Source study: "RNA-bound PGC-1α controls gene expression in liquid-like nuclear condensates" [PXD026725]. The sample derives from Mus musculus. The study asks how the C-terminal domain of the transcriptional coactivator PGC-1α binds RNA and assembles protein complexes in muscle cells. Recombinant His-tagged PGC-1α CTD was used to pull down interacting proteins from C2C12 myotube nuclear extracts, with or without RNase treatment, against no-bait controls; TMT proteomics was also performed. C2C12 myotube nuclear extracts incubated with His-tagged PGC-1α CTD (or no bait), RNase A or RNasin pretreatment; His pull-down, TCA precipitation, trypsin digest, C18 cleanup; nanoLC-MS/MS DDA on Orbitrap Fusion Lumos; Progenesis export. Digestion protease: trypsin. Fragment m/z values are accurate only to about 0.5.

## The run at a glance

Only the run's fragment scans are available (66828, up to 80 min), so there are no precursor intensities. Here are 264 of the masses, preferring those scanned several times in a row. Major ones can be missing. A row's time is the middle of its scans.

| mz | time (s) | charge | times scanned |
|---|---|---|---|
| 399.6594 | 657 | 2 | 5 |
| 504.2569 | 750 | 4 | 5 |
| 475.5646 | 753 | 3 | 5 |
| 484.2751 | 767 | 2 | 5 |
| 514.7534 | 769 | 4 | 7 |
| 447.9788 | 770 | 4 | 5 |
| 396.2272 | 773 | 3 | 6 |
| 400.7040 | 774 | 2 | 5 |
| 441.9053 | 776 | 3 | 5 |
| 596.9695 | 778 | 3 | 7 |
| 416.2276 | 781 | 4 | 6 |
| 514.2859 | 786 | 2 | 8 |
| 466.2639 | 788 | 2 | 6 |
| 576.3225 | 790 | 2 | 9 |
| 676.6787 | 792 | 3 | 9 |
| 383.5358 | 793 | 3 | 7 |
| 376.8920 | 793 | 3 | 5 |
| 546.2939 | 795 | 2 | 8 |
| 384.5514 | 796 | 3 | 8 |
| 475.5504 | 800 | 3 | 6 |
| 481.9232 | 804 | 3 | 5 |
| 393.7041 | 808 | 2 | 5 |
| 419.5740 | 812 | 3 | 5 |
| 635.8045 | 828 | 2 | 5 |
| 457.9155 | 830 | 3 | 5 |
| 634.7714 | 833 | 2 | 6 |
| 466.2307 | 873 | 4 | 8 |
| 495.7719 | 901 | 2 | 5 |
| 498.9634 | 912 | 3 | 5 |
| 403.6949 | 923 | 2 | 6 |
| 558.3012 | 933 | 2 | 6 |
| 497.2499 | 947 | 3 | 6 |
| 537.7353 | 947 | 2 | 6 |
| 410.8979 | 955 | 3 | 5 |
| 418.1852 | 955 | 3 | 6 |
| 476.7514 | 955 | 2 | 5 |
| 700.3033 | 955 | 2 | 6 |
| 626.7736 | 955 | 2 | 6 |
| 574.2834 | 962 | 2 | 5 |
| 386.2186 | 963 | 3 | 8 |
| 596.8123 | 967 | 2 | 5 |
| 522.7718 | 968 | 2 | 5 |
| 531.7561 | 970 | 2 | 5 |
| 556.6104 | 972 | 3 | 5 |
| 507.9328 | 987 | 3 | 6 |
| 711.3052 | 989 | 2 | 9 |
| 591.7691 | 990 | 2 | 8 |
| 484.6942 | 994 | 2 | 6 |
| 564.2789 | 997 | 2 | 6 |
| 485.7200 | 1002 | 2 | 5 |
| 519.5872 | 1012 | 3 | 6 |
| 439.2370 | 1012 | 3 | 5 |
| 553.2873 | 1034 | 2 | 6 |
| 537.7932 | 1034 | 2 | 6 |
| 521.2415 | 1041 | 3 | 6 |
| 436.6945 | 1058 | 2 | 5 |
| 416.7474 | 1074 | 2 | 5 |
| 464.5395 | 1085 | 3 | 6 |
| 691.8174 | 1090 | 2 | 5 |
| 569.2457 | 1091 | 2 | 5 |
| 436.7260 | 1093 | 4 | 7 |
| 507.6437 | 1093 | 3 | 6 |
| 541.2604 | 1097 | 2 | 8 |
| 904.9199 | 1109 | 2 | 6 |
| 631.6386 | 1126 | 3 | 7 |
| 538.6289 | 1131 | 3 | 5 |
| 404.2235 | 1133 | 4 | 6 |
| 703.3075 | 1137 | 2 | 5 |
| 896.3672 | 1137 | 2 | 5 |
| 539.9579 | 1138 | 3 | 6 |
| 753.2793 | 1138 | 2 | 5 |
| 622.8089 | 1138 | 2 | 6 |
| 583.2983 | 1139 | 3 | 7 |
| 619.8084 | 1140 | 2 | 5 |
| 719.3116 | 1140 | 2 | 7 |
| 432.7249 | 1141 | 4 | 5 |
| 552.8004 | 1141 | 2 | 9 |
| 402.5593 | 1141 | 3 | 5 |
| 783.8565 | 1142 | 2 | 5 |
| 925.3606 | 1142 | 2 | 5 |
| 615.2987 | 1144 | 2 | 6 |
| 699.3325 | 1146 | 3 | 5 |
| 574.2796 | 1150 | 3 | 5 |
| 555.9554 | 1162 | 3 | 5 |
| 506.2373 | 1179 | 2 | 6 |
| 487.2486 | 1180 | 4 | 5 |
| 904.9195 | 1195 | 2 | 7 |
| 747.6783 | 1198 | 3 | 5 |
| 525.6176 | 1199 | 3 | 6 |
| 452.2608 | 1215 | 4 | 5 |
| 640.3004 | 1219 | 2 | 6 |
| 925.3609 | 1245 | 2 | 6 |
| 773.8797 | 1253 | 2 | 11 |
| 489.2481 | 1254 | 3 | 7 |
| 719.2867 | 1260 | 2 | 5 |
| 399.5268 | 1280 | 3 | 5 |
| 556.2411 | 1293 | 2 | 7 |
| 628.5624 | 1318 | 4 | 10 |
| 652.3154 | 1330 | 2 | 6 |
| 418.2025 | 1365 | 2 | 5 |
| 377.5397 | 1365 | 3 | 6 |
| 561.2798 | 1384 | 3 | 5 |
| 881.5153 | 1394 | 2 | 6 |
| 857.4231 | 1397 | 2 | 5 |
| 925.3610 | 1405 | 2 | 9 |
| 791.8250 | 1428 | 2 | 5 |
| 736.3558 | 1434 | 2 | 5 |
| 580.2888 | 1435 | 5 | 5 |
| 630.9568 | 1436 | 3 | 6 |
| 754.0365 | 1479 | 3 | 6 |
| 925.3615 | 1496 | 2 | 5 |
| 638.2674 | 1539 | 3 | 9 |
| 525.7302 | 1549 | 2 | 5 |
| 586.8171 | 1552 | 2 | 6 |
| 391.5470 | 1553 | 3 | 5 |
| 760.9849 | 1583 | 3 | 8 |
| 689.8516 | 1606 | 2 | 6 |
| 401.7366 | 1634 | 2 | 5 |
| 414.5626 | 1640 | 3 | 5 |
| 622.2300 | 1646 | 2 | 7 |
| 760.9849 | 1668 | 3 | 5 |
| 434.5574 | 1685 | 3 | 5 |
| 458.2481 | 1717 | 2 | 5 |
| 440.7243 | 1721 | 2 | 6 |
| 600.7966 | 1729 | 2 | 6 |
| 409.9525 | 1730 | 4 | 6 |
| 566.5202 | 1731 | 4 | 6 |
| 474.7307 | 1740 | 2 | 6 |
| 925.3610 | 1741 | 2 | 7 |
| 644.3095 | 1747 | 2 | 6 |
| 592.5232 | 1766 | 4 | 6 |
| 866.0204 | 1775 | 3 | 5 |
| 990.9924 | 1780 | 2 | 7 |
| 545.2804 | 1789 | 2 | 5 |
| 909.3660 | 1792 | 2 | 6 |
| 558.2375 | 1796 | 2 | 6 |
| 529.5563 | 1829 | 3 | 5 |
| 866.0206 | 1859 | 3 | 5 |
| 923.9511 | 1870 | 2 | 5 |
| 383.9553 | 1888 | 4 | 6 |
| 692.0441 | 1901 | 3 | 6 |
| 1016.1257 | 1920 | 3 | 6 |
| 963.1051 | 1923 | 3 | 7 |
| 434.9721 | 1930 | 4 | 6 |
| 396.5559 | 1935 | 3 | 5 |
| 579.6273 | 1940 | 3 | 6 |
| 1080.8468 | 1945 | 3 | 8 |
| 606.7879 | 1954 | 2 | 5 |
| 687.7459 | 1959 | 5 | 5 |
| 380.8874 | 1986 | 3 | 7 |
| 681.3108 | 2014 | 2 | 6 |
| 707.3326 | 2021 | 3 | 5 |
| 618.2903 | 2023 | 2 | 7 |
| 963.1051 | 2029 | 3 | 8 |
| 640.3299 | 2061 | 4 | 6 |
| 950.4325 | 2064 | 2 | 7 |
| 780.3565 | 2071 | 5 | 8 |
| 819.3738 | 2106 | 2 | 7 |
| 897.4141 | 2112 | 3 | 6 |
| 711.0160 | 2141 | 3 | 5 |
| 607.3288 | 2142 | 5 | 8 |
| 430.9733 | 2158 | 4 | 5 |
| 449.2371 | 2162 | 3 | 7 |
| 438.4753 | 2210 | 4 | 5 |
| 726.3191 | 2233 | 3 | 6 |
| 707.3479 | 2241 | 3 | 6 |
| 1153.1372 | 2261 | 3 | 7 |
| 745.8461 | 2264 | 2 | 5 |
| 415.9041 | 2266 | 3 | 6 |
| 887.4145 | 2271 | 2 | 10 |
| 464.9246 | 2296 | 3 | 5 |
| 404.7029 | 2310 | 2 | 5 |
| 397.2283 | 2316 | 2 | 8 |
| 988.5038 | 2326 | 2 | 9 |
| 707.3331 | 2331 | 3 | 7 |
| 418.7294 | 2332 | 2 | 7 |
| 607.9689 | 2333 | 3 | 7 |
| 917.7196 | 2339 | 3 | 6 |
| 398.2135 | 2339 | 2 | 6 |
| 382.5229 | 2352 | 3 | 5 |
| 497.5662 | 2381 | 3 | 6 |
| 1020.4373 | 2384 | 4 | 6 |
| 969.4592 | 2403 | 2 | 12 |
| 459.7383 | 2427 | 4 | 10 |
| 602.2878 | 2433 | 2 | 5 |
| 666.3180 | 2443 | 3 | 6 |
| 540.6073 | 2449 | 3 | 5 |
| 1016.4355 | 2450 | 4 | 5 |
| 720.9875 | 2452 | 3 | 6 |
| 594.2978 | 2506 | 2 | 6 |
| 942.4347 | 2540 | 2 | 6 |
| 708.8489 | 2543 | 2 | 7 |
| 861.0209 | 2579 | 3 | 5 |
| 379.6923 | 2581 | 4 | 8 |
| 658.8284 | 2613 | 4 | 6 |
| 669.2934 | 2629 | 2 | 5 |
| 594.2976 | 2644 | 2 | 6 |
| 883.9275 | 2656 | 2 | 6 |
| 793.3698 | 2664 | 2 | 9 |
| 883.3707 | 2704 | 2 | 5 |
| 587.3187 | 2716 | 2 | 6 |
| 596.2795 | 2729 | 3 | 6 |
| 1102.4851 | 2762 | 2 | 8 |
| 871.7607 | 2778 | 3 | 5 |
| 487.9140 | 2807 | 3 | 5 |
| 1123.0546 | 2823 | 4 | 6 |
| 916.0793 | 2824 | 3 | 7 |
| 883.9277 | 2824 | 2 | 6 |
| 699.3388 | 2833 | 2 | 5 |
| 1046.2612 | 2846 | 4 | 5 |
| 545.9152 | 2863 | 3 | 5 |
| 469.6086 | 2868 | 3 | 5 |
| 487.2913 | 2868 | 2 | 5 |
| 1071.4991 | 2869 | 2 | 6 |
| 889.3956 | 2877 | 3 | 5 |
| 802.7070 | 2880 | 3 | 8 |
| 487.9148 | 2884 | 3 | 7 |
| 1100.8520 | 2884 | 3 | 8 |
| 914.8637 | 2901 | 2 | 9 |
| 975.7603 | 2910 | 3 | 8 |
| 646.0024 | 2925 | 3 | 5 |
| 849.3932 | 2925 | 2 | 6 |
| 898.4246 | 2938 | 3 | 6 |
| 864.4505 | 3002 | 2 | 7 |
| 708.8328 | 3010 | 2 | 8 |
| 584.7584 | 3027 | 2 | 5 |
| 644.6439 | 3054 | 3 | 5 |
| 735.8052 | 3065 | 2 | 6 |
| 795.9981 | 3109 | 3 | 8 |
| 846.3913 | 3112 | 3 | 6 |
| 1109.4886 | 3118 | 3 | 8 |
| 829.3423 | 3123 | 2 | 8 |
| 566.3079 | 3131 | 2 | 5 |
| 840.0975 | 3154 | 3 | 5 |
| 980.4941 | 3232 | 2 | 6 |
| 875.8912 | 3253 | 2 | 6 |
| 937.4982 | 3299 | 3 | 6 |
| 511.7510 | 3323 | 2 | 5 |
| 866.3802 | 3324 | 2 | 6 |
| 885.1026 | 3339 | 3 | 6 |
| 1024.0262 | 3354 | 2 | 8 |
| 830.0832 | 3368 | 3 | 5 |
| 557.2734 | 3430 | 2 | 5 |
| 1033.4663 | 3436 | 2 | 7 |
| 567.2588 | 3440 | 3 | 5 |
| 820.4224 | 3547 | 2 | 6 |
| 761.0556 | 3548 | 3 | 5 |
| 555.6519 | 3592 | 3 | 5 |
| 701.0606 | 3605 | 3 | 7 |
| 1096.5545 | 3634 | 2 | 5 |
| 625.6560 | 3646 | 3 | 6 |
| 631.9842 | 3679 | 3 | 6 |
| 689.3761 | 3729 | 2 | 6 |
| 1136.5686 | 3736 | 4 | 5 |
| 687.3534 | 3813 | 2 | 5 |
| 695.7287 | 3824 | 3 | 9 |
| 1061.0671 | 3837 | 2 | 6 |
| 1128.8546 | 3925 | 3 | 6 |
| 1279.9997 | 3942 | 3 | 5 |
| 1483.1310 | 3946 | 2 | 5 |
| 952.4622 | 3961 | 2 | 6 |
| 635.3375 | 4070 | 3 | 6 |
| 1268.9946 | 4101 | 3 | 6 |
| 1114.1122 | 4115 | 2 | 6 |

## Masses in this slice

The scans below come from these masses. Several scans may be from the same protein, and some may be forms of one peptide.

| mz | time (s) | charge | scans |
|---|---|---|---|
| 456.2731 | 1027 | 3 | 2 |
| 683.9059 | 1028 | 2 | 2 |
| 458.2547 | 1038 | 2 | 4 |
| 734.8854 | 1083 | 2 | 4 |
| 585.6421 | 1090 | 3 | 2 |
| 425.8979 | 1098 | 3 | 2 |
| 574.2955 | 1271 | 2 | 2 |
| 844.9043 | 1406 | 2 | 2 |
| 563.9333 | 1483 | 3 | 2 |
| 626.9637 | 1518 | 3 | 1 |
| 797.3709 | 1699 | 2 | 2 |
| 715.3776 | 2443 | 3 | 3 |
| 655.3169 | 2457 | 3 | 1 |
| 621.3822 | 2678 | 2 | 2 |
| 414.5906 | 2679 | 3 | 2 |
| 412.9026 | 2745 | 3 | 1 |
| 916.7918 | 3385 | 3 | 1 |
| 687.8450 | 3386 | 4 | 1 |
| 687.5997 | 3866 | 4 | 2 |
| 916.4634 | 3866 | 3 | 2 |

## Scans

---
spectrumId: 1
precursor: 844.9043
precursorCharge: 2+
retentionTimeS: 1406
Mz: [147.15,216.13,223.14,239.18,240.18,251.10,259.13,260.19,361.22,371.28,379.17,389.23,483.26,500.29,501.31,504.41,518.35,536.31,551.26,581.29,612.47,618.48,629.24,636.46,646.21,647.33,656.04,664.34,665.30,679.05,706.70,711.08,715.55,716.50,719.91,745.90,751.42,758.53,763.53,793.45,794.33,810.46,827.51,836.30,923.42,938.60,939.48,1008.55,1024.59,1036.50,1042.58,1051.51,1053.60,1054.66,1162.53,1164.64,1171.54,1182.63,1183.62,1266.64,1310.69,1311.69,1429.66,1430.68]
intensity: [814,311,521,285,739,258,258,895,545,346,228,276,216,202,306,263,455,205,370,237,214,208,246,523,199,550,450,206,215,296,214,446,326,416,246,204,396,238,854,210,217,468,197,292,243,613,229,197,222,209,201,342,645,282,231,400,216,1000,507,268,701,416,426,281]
Hits:
- YSQKEDKYEEEIK (near certain)
Assigned peaks: 147.15 y1, 223.14 a2, 251.10 b2, 260.19 y2, 361.22 b3-H2O, 379.17 b3, 389.23 y3, 500.29 y4-H2O, 518.35 y4, 618.48 b5-H2O, 636.46 b5, 647.33 y5, 656.04 y10²⁺, 715.55 b11²⁺, 719.91 y11²⁺, 751.42 b6, 763.53 y12²⁺, 793.45 y6-NH3, 810.46 y6, 836.30 precursor-H2O²⁺, 938.60 y7, 939.48 y7+i, 1024.59 b8-H2O, 1036.50 y8-NH3, 1042.58 b8, 1053.60 y8, 1054.66 y8+i, 1171.54 b9, 1182.63 y9, 1183.62 y9+i, 1310.69 y10, 1311.69 y10+i, 1429.66 b11, 1430.68 b11+i

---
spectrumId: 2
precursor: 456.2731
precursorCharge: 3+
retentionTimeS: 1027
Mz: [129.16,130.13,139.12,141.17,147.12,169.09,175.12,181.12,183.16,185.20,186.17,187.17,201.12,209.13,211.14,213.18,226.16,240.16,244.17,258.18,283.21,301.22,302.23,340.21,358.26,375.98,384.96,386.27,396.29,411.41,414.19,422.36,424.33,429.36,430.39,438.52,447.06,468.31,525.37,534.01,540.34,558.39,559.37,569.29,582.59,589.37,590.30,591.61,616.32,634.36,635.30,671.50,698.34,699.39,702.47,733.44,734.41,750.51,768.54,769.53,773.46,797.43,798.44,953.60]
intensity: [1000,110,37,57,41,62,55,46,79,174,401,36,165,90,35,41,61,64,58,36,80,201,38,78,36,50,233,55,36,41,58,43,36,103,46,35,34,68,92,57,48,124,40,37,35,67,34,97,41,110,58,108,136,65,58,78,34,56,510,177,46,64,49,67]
Hits:
- GKDIGKPIEKGPK (near certain)
Assigned peaks: 129.16 y1-H2O, 147.12 y1, 186.17 b2, 244.17 y2, 283.21 b3-H2O or y3-H2O, 301.22 y3 or b3, 384.96 y7²⁺, 414.19 b4, 429.36 y4, 540.34 y5-H2O, 558.39 y5, 559.37 y5+i, 591.61 y11²⁺, 671.50 y6, 750.51 y7-H2O, 768.54 y7, 769.53 y7+i, 953.60 y9

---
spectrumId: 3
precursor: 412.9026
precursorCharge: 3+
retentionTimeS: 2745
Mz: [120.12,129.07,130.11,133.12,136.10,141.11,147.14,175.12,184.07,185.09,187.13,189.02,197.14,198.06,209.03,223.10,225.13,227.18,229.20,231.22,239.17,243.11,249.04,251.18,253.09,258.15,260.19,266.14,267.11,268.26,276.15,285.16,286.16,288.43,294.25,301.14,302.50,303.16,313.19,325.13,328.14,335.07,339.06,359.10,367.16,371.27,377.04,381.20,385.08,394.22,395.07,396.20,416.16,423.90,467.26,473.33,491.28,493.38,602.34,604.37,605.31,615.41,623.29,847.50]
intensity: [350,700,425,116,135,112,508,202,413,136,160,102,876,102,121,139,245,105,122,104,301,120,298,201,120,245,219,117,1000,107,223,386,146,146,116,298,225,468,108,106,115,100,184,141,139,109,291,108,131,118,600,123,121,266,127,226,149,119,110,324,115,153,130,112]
Hits: unidentified

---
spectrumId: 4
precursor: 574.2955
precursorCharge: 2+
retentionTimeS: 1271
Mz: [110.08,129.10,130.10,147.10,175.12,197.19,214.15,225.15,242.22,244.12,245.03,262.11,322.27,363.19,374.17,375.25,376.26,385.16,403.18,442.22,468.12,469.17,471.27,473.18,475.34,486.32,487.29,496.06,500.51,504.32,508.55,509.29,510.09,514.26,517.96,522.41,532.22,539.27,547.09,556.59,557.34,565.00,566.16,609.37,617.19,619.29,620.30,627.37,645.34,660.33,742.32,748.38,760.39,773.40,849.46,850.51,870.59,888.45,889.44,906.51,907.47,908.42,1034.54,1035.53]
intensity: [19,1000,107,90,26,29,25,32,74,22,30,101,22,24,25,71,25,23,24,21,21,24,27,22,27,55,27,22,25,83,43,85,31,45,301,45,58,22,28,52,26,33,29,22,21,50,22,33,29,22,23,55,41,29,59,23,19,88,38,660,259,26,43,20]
Hits:
- LKGTEDELDK (near certain)
Assigned peaks: 129.10 y1-H2O, 147.10 y1, 214.15 a2, 225.15 b2-NH3, 242.22 b2, 244.12 y2-H2O, 262.11 y2, 375.25 y3, 376.26 y3+i, 486.32 y4-H2O, 504.32 y4, 517.96 y9²⁺, 619.29 y5, 620.30 y5+i, 627.37 b6-NH3, 748.38 y6, 773.40 b7, 849.46 y7, 850.51 y7+i, 888.45 y8-H2O, 906.51 y8, 907.47 y8+i, 1034.54 y9, 1035.53 y9+i

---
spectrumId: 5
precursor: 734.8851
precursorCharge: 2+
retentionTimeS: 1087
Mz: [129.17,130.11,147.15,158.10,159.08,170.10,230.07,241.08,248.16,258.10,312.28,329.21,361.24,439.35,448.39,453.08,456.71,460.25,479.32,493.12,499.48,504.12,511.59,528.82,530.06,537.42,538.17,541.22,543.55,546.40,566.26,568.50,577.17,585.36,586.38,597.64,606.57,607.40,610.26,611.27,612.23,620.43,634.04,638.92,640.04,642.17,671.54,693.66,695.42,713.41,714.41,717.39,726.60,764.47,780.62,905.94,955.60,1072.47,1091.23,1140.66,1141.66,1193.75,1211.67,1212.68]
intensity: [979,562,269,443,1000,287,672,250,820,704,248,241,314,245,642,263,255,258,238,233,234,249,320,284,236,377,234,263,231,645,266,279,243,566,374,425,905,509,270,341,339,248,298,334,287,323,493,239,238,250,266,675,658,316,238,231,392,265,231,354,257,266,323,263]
Hits:
- WAAGQNKQHSITK (near certain)
Assigned peaks: 129.17 y1-H2O, 147.15 y1, 230.07 a2, 241.08 b2-NH3, 248.16 y2, 258.10 b2, 329.21 b3, 361.24 y3, 448.39 y4, 585.36 y5, 606.57 y11²⁺, 610.26 b6-H2O, 611.27 b6-NH3 or b11²⁺, 642.17 y12²⁺, 695.42 y6-H2O, 713.41 y6, 955.60 y8, 1140.66 y10, 1141.66 y10+i, 1211.67 y11, 1212.68 y11+i

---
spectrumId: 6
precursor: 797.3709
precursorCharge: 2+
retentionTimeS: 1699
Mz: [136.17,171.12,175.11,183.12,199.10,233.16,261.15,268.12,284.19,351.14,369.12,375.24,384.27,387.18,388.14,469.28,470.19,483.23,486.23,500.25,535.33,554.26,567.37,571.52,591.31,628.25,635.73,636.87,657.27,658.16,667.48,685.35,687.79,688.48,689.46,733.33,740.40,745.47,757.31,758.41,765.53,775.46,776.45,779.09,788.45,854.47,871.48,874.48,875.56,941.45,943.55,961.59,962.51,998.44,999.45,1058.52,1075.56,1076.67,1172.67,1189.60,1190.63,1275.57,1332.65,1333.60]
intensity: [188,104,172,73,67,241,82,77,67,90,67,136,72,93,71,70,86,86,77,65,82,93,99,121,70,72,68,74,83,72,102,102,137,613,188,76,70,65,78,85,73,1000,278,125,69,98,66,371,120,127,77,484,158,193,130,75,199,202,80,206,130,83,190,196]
Hits:
- ESSTNNSVSPSESLR (near certain)
Assigned peaks: 175.11 y1, 199.10 b2-H2O, 375.24 y3, 387.18 b4-H2O, 486.23 y4-H2O, 591.31 y5, 636.87 y12-H2O²⁺, 688.48 y6, 733.33 y14²⁺, 757.31 y7-H2O, 758.41 y7-NH3, 775.46 y7, 776.45 y7+i, 788.45 precursor-H2O²⁺, 874.48 y8, 875.56 y8+i, 943.55 y9-H2O, 961.59 y9, 962.51 y9+i, 1058.52 y10-NH3, 1075.56 y10, 1172.67 y11-NH3, 1189.60 y11, 1190.63 y11+i

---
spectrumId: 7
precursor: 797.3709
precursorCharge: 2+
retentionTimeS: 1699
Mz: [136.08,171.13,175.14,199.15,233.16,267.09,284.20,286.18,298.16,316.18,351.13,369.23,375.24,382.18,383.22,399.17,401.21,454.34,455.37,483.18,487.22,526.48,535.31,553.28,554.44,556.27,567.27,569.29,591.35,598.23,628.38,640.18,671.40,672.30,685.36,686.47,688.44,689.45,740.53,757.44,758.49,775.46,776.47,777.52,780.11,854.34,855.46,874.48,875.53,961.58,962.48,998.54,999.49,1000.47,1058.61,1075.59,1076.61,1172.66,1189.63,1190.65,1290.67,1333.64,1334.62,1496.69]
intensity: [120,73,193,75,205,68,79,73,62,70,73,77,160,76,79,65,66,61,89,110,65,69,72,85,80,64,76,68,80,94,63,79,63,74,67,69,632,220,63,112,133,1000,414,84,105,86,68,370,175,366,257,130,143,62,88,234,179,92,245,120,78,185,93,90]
Same precursor as scan 6 and at about the same time. Recurring here: scan 6's y3, y5, y6, y7, y8, y9, y10 and y11.
Hits:
- ESSTNNSVSPSESLR (near certain)
Assigned peaks: 175.14 y1, 199.15 b2-H2O, 286.18 b3-H2O, 375.24 y3, 487.22 y4-NH3, 591.35 y5, 671.40 y6-NH3, 688.44 y6, 689.45 y6+i, 757.44 y7-H2O, 758.49 y7-NH3, 775.46 y7, 776.47 y7+i, 874.48 y8, 875.53 y8+i, 961.58 y9, 962.48 y9+i, 1058.61 y10-NH3, 1075.59 y10, 1076.61 y10+i, 1172.66 y11-NH3, 1189.63 y11, 1190.65 y11+i, 1290.67 y12

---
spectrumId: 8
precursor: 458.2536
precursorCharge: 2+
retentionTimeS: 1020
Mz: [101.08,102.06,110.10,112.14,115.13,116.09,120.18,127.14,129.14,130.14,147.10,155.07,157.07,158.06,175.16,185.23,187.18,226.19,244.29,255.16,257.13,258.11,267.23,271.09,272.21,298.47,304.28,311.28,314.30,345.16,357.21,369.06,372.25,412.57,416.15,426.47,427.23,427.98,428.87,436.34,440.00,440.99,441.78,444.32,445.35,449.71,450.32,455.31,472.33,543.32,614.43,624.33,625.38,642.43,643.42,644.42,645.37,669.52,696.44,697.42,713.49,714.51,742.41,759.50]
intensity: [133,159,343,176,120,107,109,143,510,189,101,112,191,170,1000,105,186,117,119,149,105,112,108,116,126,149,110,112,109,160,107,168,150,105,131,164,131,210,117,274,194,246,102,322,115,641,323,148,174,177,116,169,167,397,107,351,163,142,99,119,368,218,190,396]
Hits:
- RDTAPTVR (near certain)
Assigned peaks: 129.14 a1, 175.16 y1, 255.16 b2-NH3, 272.21 b2, 345.16 a3, 357.21 y3-H2O, 444.32 b4, 445.35 b4+i, 449.71 precursor-H2O²⁺, 455.31 y4-NH3, 472.33 y4, 543.32 y5, 624.33 b6-H2O, 642.43 b6, 643.42 b6+i, 644.42 y6, 645.37 y6+i, 742.41 y7-NH3, 759.50 y7

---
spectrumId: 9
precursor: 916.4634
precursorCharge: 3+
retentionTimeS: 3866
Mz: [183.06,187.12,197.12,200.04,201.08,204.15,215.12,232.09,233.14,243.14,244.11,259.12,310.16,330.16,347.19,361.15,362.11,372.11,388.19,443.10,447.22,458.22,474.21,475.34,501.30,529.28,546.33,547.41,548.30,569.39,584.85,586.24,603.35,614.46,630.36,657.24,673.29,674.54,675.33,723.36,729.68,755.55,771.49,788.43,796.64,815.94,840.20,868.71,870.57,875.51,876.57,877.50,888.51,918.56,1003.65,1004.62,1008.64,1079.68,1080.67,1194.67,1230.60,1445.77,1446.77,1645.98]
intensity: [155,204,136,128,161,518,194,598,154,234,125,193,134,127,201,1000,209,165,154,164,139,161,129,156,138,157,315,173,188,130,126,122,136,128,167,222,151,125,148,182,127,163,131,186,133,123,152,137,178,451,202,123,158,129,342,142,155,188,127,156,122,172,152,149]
Hits:
- C[Carbamidomethyl]AELEEELKTVTNNLKSLEAQAEK (near certain)
Assigned peaks: 204.15 a2, 232.09 b2, 259.12 y2-NH3, 330.16 y3-NH3, 347.19 y3, 361.15 b3, 362.11 b3+i, 458.22 y4-NH3, 474.21 b4, 475.34 y4, 529.28 y5-NH3, 546.33 y5, 603.35 b5, 675.33 y6, 723.36 y13²⁺, 788.43 y7, 796.64 y21³⁺, 875.51 y8, 876.57 y8+i, 1003.65 y9, 1004.62 y9+i, 1008.64 y18²⁺, 1230.60 y11, 1445.77 y13, 1446.77 y13+i, 1645.98 y15

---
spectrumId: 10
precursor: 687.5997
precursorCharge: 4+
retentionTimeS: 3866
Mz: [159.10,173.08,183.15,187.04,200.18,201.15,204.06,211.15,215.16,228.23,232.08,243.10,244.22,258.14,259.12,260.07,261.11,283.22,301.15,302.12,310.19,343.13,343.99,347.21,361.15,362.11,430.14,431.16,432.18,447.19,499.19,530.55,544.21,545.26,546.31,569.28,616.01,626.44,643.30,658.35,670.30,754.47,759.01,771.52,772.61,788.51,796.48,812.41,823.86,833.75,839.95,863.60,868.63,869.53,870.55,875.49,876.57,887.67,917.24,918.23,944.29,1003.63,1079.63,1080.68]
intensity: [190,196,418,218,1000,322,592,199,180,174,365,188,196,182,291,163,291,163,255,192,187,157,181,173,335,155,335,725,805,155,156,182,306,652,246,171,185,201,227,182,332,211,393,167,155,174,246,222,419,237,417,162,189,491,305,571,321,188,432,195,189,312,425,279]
Same neutral mass as scan 9, in a different charge state and at about the same time. The peaks in common include scan 9's b2, b3, y3, y7, y8 and y9.
Hits:
- C[Carbamidomethyl]AELEEELKTVTNNLKSLEAQAEK (near certain)
Assigned peaks: 204.06 a2, 232.08 b2, 258.14 y2-H2O, 259.12 y2-NH3, 343.13 b3-H2O, 347.21 y3, 361.15 b3, 616.01 y11²⁺, 658.35 y6-NH3, 788.51 y7, 823.86 y15²⁺, 875.49 y8, 876.57 y8+i, 887.67 y16²⁺, 944.29 y17²⁺, 1003.63 y9

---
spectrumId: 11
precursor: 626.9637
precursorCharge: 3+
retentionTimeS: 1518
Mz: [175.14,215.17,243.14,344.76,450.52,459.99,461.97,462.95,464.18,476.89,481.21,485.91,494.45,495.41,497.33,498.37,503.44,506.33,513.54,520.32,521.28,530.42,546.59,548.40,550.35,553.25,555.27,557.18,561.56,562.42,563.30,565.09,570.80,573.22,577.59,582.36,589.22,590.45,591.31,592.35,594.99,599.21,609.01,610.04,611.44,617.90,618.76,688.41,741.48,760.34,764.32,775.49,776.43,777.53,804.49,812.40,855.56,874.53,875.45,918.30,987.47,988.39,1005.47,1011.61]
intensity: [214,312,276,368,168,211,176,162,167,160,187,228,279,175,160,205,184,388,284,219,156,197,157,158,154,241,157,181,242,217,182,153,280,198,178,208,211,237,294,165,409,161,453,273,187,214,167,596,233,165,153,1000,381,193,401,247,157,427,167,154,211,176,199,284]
Compared with scan 6, the neutral mass is about 285.14 Da heavier. Shared peaks include that scan's y1, y5, y6, y7 and y8.
Hits:
- ERESSTNNSVSPSESLR (near certain)
Assigned peaks: 175.14 y1, 344.76 y6²⁺, 459.99 b8²⁺, 481.21 y9²⁺, 494.45 b9-H2O²⁺, 503.44 b9²⁺, 589.22 b5, 591.31 y5, 688.41 y6, 775.49 y7, 776.43 y7+i, 804.49 b7, 874.53 y8, 987.47 b9-H2O, 1005.47 b9

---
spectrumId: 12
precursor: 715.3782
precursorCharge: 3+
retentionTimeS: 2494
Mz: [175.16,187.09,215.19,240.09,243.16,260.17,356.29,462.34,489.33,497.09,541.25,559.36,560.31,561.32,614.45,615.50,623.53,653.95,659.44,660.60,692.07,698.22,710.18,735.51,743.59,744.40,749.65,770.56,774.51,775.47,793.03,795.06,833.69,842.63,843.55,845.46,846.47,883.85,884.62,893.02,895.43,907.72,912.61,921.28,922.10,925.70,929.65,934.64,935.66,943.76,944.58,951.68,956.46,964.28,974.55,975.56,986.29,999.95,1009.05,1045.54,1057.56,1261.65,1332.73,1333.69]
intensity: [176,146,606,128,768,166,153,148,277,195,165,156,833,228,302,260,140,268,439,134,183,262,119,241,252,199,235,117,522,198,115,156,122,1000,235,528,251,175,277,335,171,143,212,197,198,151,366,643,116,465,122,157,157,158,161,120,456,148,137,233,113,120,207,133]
Hits:
- LELAEKKATDAEADVASLNR (near certain)
Assigned peaks: 175.16 y1, 215.19 a2, 243.16 b2, 356.29 b3, 489.33 y4, 560.31 y5, 561.32 y5+i, 659.44 y6, 660.60 y6+i, 743.59 b14²⁺, 774.51 y7, 775.47 y7+i, 793.03 b15²⁺, 795.06 y15²⁺, 845.46 y8, 846.47 y8+i, 895.43 y17²⁺, 951.68 y18²⁺, 956.46 y9-H2O, 974.55 y9, 975.56 y9+i, 1045.54 y10, 1261.65 y12, 1332.73 y13, 1333.69 y13+i

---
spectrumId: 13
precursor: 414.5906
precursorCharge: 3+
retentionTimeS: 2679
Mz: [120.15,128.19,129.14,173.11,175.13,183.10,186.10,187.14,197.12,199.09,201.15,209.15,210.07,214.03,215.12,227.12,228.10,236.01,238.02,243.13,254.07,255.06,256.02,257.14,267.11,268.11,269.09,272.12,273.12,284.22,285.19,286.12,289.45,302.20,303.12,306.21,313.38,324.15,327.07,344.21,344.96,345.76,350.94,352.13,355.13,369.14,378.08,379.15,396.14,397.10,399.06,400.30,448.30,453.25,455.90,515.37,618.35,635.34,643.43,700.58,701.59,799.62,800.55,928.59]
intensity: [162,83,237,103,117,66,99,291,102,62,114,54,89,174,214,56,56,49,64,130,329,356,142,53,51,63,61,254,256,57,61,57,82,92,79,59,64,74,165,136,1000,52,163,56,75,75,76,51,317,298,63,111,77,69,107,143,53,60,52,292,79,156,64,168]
Hits:
- VTLEVGKVIQR (near certain)
Assigned peaks: 173.11 a2, 175.13 y1, 183.10 b2-H2O, 201.15 b2, 272.12 b5²⁺, 285.19 y2-H2O, 350.94 y6²⁺, 400.30 y7²⁺, 455.90 y8-H2O²⁺, 515.37 y4, 643.43 y5, 700.58 y6, 701.59 y6+i, 799.62 y7, 800.55 y7+i, 928.59 y8

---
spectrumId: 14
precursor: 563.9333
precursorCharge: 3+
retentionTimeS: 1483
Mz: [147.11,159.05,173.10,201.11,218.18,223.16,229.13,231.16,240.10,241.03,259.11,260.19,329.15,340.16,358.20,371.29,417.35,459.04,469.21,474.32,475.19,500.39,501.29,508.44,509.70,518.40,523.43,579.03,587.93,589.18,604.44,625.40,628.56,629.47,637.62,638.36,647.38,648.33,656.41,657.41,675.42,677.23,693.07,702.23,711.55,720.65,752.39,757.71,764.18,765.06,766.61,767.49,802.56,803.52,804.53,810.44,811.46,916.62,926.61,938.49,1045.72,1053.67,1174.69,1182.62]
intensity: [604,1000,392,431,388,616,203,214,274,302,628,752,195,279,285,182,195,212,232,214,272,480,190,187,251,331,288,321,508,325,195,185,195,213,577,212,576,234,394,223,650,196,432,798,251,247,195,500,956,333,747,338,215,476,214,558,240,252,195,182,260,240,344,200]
Hits:
- YSEKEDKYEEEIK (likely)
- YSQ[Deamidated]KEDKYEEEIK (long shot)
More than one sequence is compatible with the scan.
Assigned peaks (best match): 147.11 y1, 223.16 a2, 260.19 y2, 371.29 y3-H2O, 508.44 b4, 518.40 y4, 647.38 y5, 648.33 y5+i, 711.55 y11-H2O²⁺, 720.65 y11²⁺, 752.39 b6, 764.18 y12²⁺, 810.44 y6, 811.46 y6+i, 938.49 y7, 1053.67 y8, 1182.62 y9

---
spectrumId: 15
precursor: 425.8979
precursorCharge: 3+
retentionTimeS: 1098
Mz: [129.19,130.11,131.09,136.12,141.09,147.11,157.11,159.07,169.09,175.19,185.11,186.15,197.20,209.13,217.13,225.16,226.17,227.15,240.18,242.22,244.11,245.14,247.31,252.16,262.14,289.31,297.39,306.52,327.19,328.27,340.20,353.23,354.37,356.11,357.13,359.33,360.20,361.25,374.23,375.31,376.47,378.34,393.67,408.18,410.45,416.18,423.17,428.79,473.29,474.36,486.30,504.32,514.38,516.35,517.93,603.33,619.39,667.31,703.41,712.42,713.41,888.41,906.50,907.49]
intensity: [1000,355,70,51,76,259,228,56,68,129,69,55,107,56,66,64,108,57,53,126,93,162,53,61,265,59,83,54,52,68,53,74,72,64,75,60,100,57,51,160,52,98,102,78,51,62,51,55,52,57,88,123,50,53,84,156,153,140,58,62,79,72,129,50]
Relative to scan 4, this peptide measures about 128.10 Da heavier. Shared peaks include that scan's y1, y2, y3, y4, y5, y8 and y9²⁺.
Hits:
- KLKGTEDELDK (near certain)
Assigned peaks: 129.19 y1-H2O, 147.11 y1, 242.22 b2, 245.14 y2-NH3, 262.14 y2, 375.31 y3, 376.47 y3+i, 486.30 y4-H2O, 504.32 y4, 517.93 y9²⁺, 619.39 y5, 888.41 y8-H2O, 906.50 y8, 907.49 y8+i

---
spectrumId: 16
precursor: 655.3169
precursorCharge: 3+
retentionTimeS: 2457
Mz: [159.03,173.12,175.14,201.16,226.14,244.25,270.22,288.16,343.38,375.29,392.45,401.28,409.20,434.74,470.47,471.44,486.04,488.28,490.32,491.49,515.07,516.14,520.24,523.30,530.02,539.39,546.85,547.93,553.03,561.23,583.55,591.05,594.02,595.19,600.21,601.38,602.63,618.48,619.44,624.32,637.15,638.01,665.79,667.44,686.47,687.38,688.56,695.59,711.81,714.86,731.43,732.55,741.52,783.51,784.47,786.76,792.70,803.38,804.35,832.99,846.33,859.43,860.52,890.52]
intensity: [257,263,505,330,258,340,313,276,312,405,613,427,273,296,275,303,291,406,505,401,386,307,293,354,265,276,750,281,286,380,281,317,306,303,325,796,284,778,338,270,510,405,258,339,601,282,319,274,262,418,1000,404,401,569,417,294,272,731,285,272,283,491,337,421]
Hits:
- REDSLSDSSQQLQDSLR (near certain)
Assigned peaks: 175.14 y1, 201.16 b3²⁺, 270.22 y2-H2O, 288.16 y2, 375.29 y3, 401.28 b3, 488.28 b4, 490.32 y4, 601.38 b5, 618.48 y5, 619.44 y5+i, 731.43 y6, 732.55 y6+i, 803.38 b7, 804.35 b7+i, 859.43 y7, 860.52 y7+i, 890.52 b8

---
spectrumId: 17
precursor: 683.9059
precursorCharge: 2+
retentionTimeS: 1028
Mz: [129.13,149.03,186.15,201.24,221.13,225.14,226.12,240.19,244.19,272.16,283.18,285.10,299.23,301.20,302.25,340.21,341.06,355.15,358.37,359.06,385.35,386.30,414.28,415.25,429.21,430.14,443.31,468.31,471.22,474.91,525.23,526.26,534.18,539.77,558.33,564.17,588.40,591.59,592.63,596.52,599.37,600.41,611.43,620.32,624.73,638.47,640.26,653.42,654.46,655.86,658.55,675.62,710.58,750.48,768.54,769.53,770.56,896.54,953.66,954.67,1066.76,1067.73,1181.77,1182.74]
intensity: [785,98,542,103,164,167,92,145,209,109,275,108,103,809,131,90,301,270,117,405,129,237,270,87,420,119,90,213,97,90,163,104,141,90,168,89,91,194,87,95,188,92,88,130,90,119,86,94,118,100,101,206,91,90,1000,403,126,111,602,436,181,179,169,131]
Same neutral mass as scan 2, at another charge and at about the same time. Shared peaks include that scan's b2, b4, y2, y4, y5, y7, y9 and y11²⁺.
Hits:
- GKDIGKPIEKGPK (near certain)
Assigned peaks: 129.13 y1-H2O, 186.15 b2, 244.19 y2, 283.18 b3-H2O or y3-H2O, 301.20 y3 or b3, 386.30 a4, 414.28 b4, 415.25 b4+i, 429.21 y4, 430.14 y4+i, 443.31 a5, 471.22 b5, 558.33 y5, 591.59 y11²⁺, 599.37 b6, 600.41 b6+i, 653.42 y6-H2O, 654.46 y6-NH3, 750.48 y7-H2O, 768.54 y7, 769.53 y7+i, 896.54 y8, 953.66 y9, 954.67 y9+i, 1066.76 y10 or b10, 1181.77 y11, 1182.74 y11+i

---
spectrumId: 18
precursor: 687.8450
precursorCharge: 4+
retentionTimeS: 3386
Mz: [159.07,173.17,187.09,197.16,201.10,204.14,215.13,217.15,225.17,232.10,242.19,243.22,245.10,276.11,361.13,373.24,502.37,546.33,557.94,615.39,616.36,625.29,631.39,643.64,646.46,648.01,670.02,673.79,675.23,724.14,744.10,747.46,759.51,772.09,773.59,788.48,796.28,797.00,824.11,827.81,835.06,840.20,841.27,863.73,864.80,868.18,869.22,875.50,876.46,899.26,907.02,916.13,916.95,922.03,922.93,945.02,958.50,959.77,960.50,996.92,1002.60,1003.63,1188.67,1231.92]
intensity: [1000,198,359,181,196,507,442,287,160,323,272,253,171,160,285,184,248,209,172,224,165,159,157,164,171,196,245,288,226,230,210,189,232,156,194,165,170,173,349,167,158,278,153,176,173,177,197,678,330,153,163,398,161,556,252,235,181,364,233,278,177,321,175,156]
Against scan 10, this peptide measures about 0.98 Da heavier. Recurring here: scan 10's b2, b3, y7, y8, y9 and y15²⁺.
Hits:
- C[Carbamidomethyl]AELEEELKTVTNN[Deamidated]LKSLEAQAEK (likely)
- C[Carbamidomethyl]AELEEELKTVTN[Deamidated]NLKSLEAQAEK (long shot)
These differ only in where the modification sits.
Assigned peaks (best match): 204.14 a2, 232.10 b2, 276.11 y2, 361.13 b3, 502.37 y9²⁺, 546.33 y5, 675.23 y6, 724.14 y13²⁺, 759.51 b13²⁺, 773.59 y14²⁺, 788.48 y7, 797.00 y21³⁺, 824.11 y15²⁺, 863.73 y23³⁺, 875.50 y8, 876.46 y8+i, 945.02 y17²⁺, 1003.63 y9, 1231.92 y11

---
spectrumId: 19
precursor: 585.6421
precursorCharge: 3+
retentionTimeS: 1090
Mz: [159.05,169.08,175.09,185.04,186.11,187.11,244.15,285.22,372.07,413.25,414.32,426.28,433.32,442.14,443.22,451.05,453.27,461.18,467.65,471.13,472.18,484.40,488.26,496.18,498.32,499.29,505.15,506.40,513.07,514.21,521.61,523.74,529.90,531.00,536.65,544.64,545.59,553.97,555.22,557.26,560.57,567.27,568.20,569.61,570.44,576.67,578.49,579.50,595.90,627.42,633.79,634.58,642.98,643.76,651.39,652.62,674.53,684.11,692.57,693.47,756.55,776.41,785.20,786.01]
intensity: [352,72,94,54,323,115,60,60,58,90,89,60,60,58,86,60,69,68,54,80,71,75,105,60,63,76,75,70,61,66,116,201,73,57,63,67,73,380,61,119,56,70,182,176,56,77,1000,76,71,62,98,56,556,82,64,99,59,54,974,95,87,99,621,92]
Hits:
- SVGKVEPSSQSPGRSPR (near certain)
Assigned peaks: 159.05 a2, 169.08 b2-H2O, 175.09 y1, 244.15 b3, 443.22 y8²⁺ or a5, 453.27 b5-H2O, 523.74 y15³⁺, 529.90 y10²⁺, 578.49 y11²⁺, 633.79 y12-H2O²⁺, 642.98 y12²⁺, 651.39 y6-H2O, 692.57 y13²⁺, 756.55 y7 or y14²⁺, 785.20 y15²⁺

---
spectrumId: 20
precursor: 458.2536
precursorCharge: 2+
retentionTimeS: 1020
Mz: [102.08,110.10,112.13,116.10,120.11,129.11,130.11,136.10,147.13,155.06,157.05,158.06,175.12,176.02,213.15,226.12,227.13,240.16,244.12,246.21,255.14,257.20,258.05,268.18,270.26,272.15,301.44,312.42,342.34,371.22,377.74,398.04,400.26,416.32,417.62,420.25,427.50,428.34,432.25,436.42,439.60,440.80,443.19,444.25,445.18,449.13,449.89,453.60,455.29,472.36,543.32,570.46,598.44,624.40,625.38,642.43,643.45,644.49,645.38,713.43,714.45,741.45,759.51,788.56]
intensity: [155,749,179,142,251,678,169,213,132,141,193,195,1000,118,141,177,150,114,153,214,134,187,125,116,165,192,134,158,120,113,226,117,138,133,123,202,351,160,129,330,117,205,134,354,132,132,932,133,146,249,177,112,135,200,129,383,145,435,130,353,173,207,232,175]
The same precursor as scan 8 and at about the same time. Shared peaks include that scan's b2, b4, b6, y1, y4, y5, y6 and y7.
Hits:
- RDTAPTVR (near certain)
Assigned peaks: 129.11 a1, 175.12 y1, 244.12 a2, 255.14 b2-NH3, 257.20 y2-NH3, 272.15 b2, 444.25 b4, 445.18 b4+i, 455.29 y4-NH3, 472.36 y4, 543.32 y5, 624.40 b6-H2O, 642.43 b6, 643.45 b6+i, 644.49 y6, 645.38 y6+i, 741.45 b7, 759.51 y7

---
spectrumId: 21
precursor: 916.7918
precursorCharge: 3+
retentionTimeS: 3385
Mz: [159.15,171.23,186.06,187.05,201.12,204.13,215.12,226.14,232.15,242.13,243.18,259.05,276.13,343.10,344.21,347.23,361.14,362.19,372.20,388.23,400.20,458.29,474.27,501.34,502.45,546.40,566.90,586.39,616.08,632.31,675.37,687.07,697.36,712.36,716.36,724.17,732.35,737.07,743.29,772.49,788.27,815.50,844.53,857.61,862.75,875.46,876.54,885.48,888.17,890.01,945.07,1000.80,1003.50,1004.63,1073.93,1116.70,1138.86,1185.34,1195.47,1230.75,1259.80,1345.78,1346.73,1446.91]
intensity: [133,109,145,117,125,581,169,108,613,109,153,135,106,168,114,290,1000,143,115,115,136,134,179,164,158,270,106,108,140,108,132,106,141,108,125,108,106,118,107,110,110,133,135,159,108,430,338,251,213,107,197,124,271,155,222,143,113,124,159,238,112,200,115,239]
Relative to scan 10, this peptide measures about 0.98 Da heavier. The peaks in common include scan 10's b2, b3, y3, y8, y9 and y11²⁺.
Hits:
- C[Carbamidomethyl]AELEEELKTVTN[Deamidated]NLKSLEAQAEK (very likely)
- C[Carbamidomethyl]AELEEELKTVTNN[Deamidated]LKSLEAQAEK (long shot)
These differ only in where the modification sits.
Assigned peaks (best match): 204.13 a2, 232.15 b2, 276.13 y2, 343.10 b3-H2O, 347.23 y3, 361.14 b3, 362.19 b3+i, 458.29 y4-NH3, 474.27 b4, 546.40 y5, 616.08 y11²⁺, 675.37 y6, 716.36 y19³⁺, 724.17 y13²⁺, 732.35 b6, 875.46 y8, 888.17 y16²⁺, 1003.50 y9, 1004.63 y9+i, 1073.93 y19²⁺, 1116.70 y10, 1230.75 y11, 1345.78 y12, 1346.73 y12+i, 1446.91 y13

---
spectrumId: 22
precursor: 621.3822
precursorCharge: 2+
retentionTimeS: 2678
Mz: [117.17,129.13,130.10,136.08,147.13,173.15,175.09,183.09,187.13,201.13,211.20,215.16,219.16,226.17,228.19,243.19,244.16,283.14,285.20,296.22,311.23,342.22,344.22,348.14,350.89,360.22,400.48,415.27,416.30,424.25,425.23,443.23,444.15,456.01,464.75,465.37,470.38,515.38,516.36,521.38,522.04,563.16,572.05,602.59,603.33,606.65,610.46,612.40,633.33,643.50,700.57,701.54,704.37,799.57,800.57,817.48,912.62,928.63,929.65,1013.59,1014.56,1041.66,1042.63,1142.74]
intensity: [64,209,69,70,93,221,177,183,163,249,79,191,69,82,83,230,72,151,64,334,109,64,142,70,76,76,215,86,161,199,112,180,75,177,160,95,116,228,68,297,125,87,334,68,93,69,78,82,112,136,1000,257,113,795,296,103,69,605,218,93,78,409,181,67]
The same neutral mass as scan 13, in a different charge state and at about the same time. The peaks in common include that scan's y1, y4, y5, y6, y6²⁺, y7, y7²⁺ and y8.
Hits:
- VTLEVGKVIQR (near certain)
Assigned peaks: 173.15 a2, 175.09 y1, 183.09 b2-H2O, 201.13 b2, 285.20 y2-H2O, 296.22 b3-H2O, 350.89 y6²⁺, 400.48 y7²⁺, 415.27 a4, 416.30 y3, 443.23 b4, 444.15 b4+i, 464.75 y8²⁺, 470.38 b9²⁺, 515.38 y4, 516.36 y4+i, 521.38 y9²⁺, 572.05 y10²⁺, 612.40 precursor-H2O²⁺, 643.50 y5, 700.57 y6, 701.54 y6+i, 799.57 y7, 800.57 y7+i, 928.63 y8, 929.65 y8+i, 1041.66 y9, 1042.63 y9+i, 1142.74 y10

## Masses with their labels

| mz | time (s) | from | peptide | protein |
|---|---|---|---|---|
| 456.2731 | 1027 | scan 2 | GKDIGKPIEKGPK | Edf1 |
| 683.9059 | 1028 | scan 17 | GKDIGKPIEKGPK | Edf1 |
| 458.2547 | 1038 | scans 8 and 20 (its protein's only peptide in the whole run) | RDTAPTVR | Vcf1 (rests on one peptide) |
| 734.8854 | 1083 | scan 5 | WAAGQNKQHSITK | Edf1 |
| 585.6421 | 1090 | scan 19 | SVGKVEPSSQSPGRSPR | Erc1 |
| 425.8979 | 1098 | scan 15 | KLKGTEDELDK | Tpm1 (or a close relative) |
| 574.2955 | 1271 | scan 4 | LKGTEDELDK | Tpm1 (or a close relative) |
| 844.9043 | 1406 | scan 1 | YSQKEDKYEEEIK | Tpm1 (or a close relative) |
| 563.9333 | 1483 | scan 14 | YSEKEDKYEEEIK (uncertain) | Tpm4, if the peptide is right |
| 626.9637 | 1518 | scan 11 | ERESSTNNSVSPSESLR | Tle3 |
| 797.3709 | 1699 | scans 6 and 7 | ESSTNNSVSPSESLR | Tle3 |
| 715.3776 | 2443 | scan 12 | LELAEKKATDAEADVASLNR | Tpm1 |
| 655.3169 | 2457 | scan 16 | REDSLSDSSQQLQDSLR | Erc1 |
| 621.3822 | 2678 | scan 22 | VTLEVGKVIQR | Edf1 |
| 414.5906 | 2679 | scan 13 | VTLEVGKVIQR | Edf1 |
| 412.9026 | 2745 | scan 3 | no label | - |
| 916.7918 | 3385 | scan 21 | C[Carbamidomethyl]AELEEELKTVTN[Deamidated]NLKSLEAQAEK (site uncertain) | Tpm1 |
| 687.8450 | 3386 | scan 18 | C[Carbamidomethyl]AELEEELKTVTNN[Deamidated]LKSLEAQAEK (site uncertain) | Tpm1 |
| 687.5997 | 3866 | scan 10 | C[Carbamidomethyl]AELEEELKTVTNNLKSLEAQAEK | Tpm1 |
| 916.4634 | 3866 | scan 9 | C[Carbamidomethyl]AELEEELKTVTNNLKSLEAQAEK | Tpm1 |

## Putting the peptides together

- Scans 1, 4, 9, 10, 12, 15, 18 and 21: 5 peptides of Tropomyosin alpha-1 chain (Tpm1, P58771). These scans cover residues 49-59, 71-90 and 190-226 of its 284 residues. 3 of the peptides could also come from a close relative.
- Scans 2, 5, 13, 17 and 22: 3 peptides of Endothelial differentiation-related factor 1 (Edf1, Q9JMG1). These scans cover residues 44-56, 73-83 and 134-146 of its 148 residues.
- Scans 6, 7 and 11: 2 peptides of Transducin-like enhancer protein 3 (Tle3, Q08122). These scans cover residues 193-209 of its 772 residues.
- Scans 16 and 19: 2 peptides of ELKS/Rab6-interacting/CAST family member 1 (Erc1, Q99MI1). These scans cover residues 7-23 and 821-837 of its 1120 residues.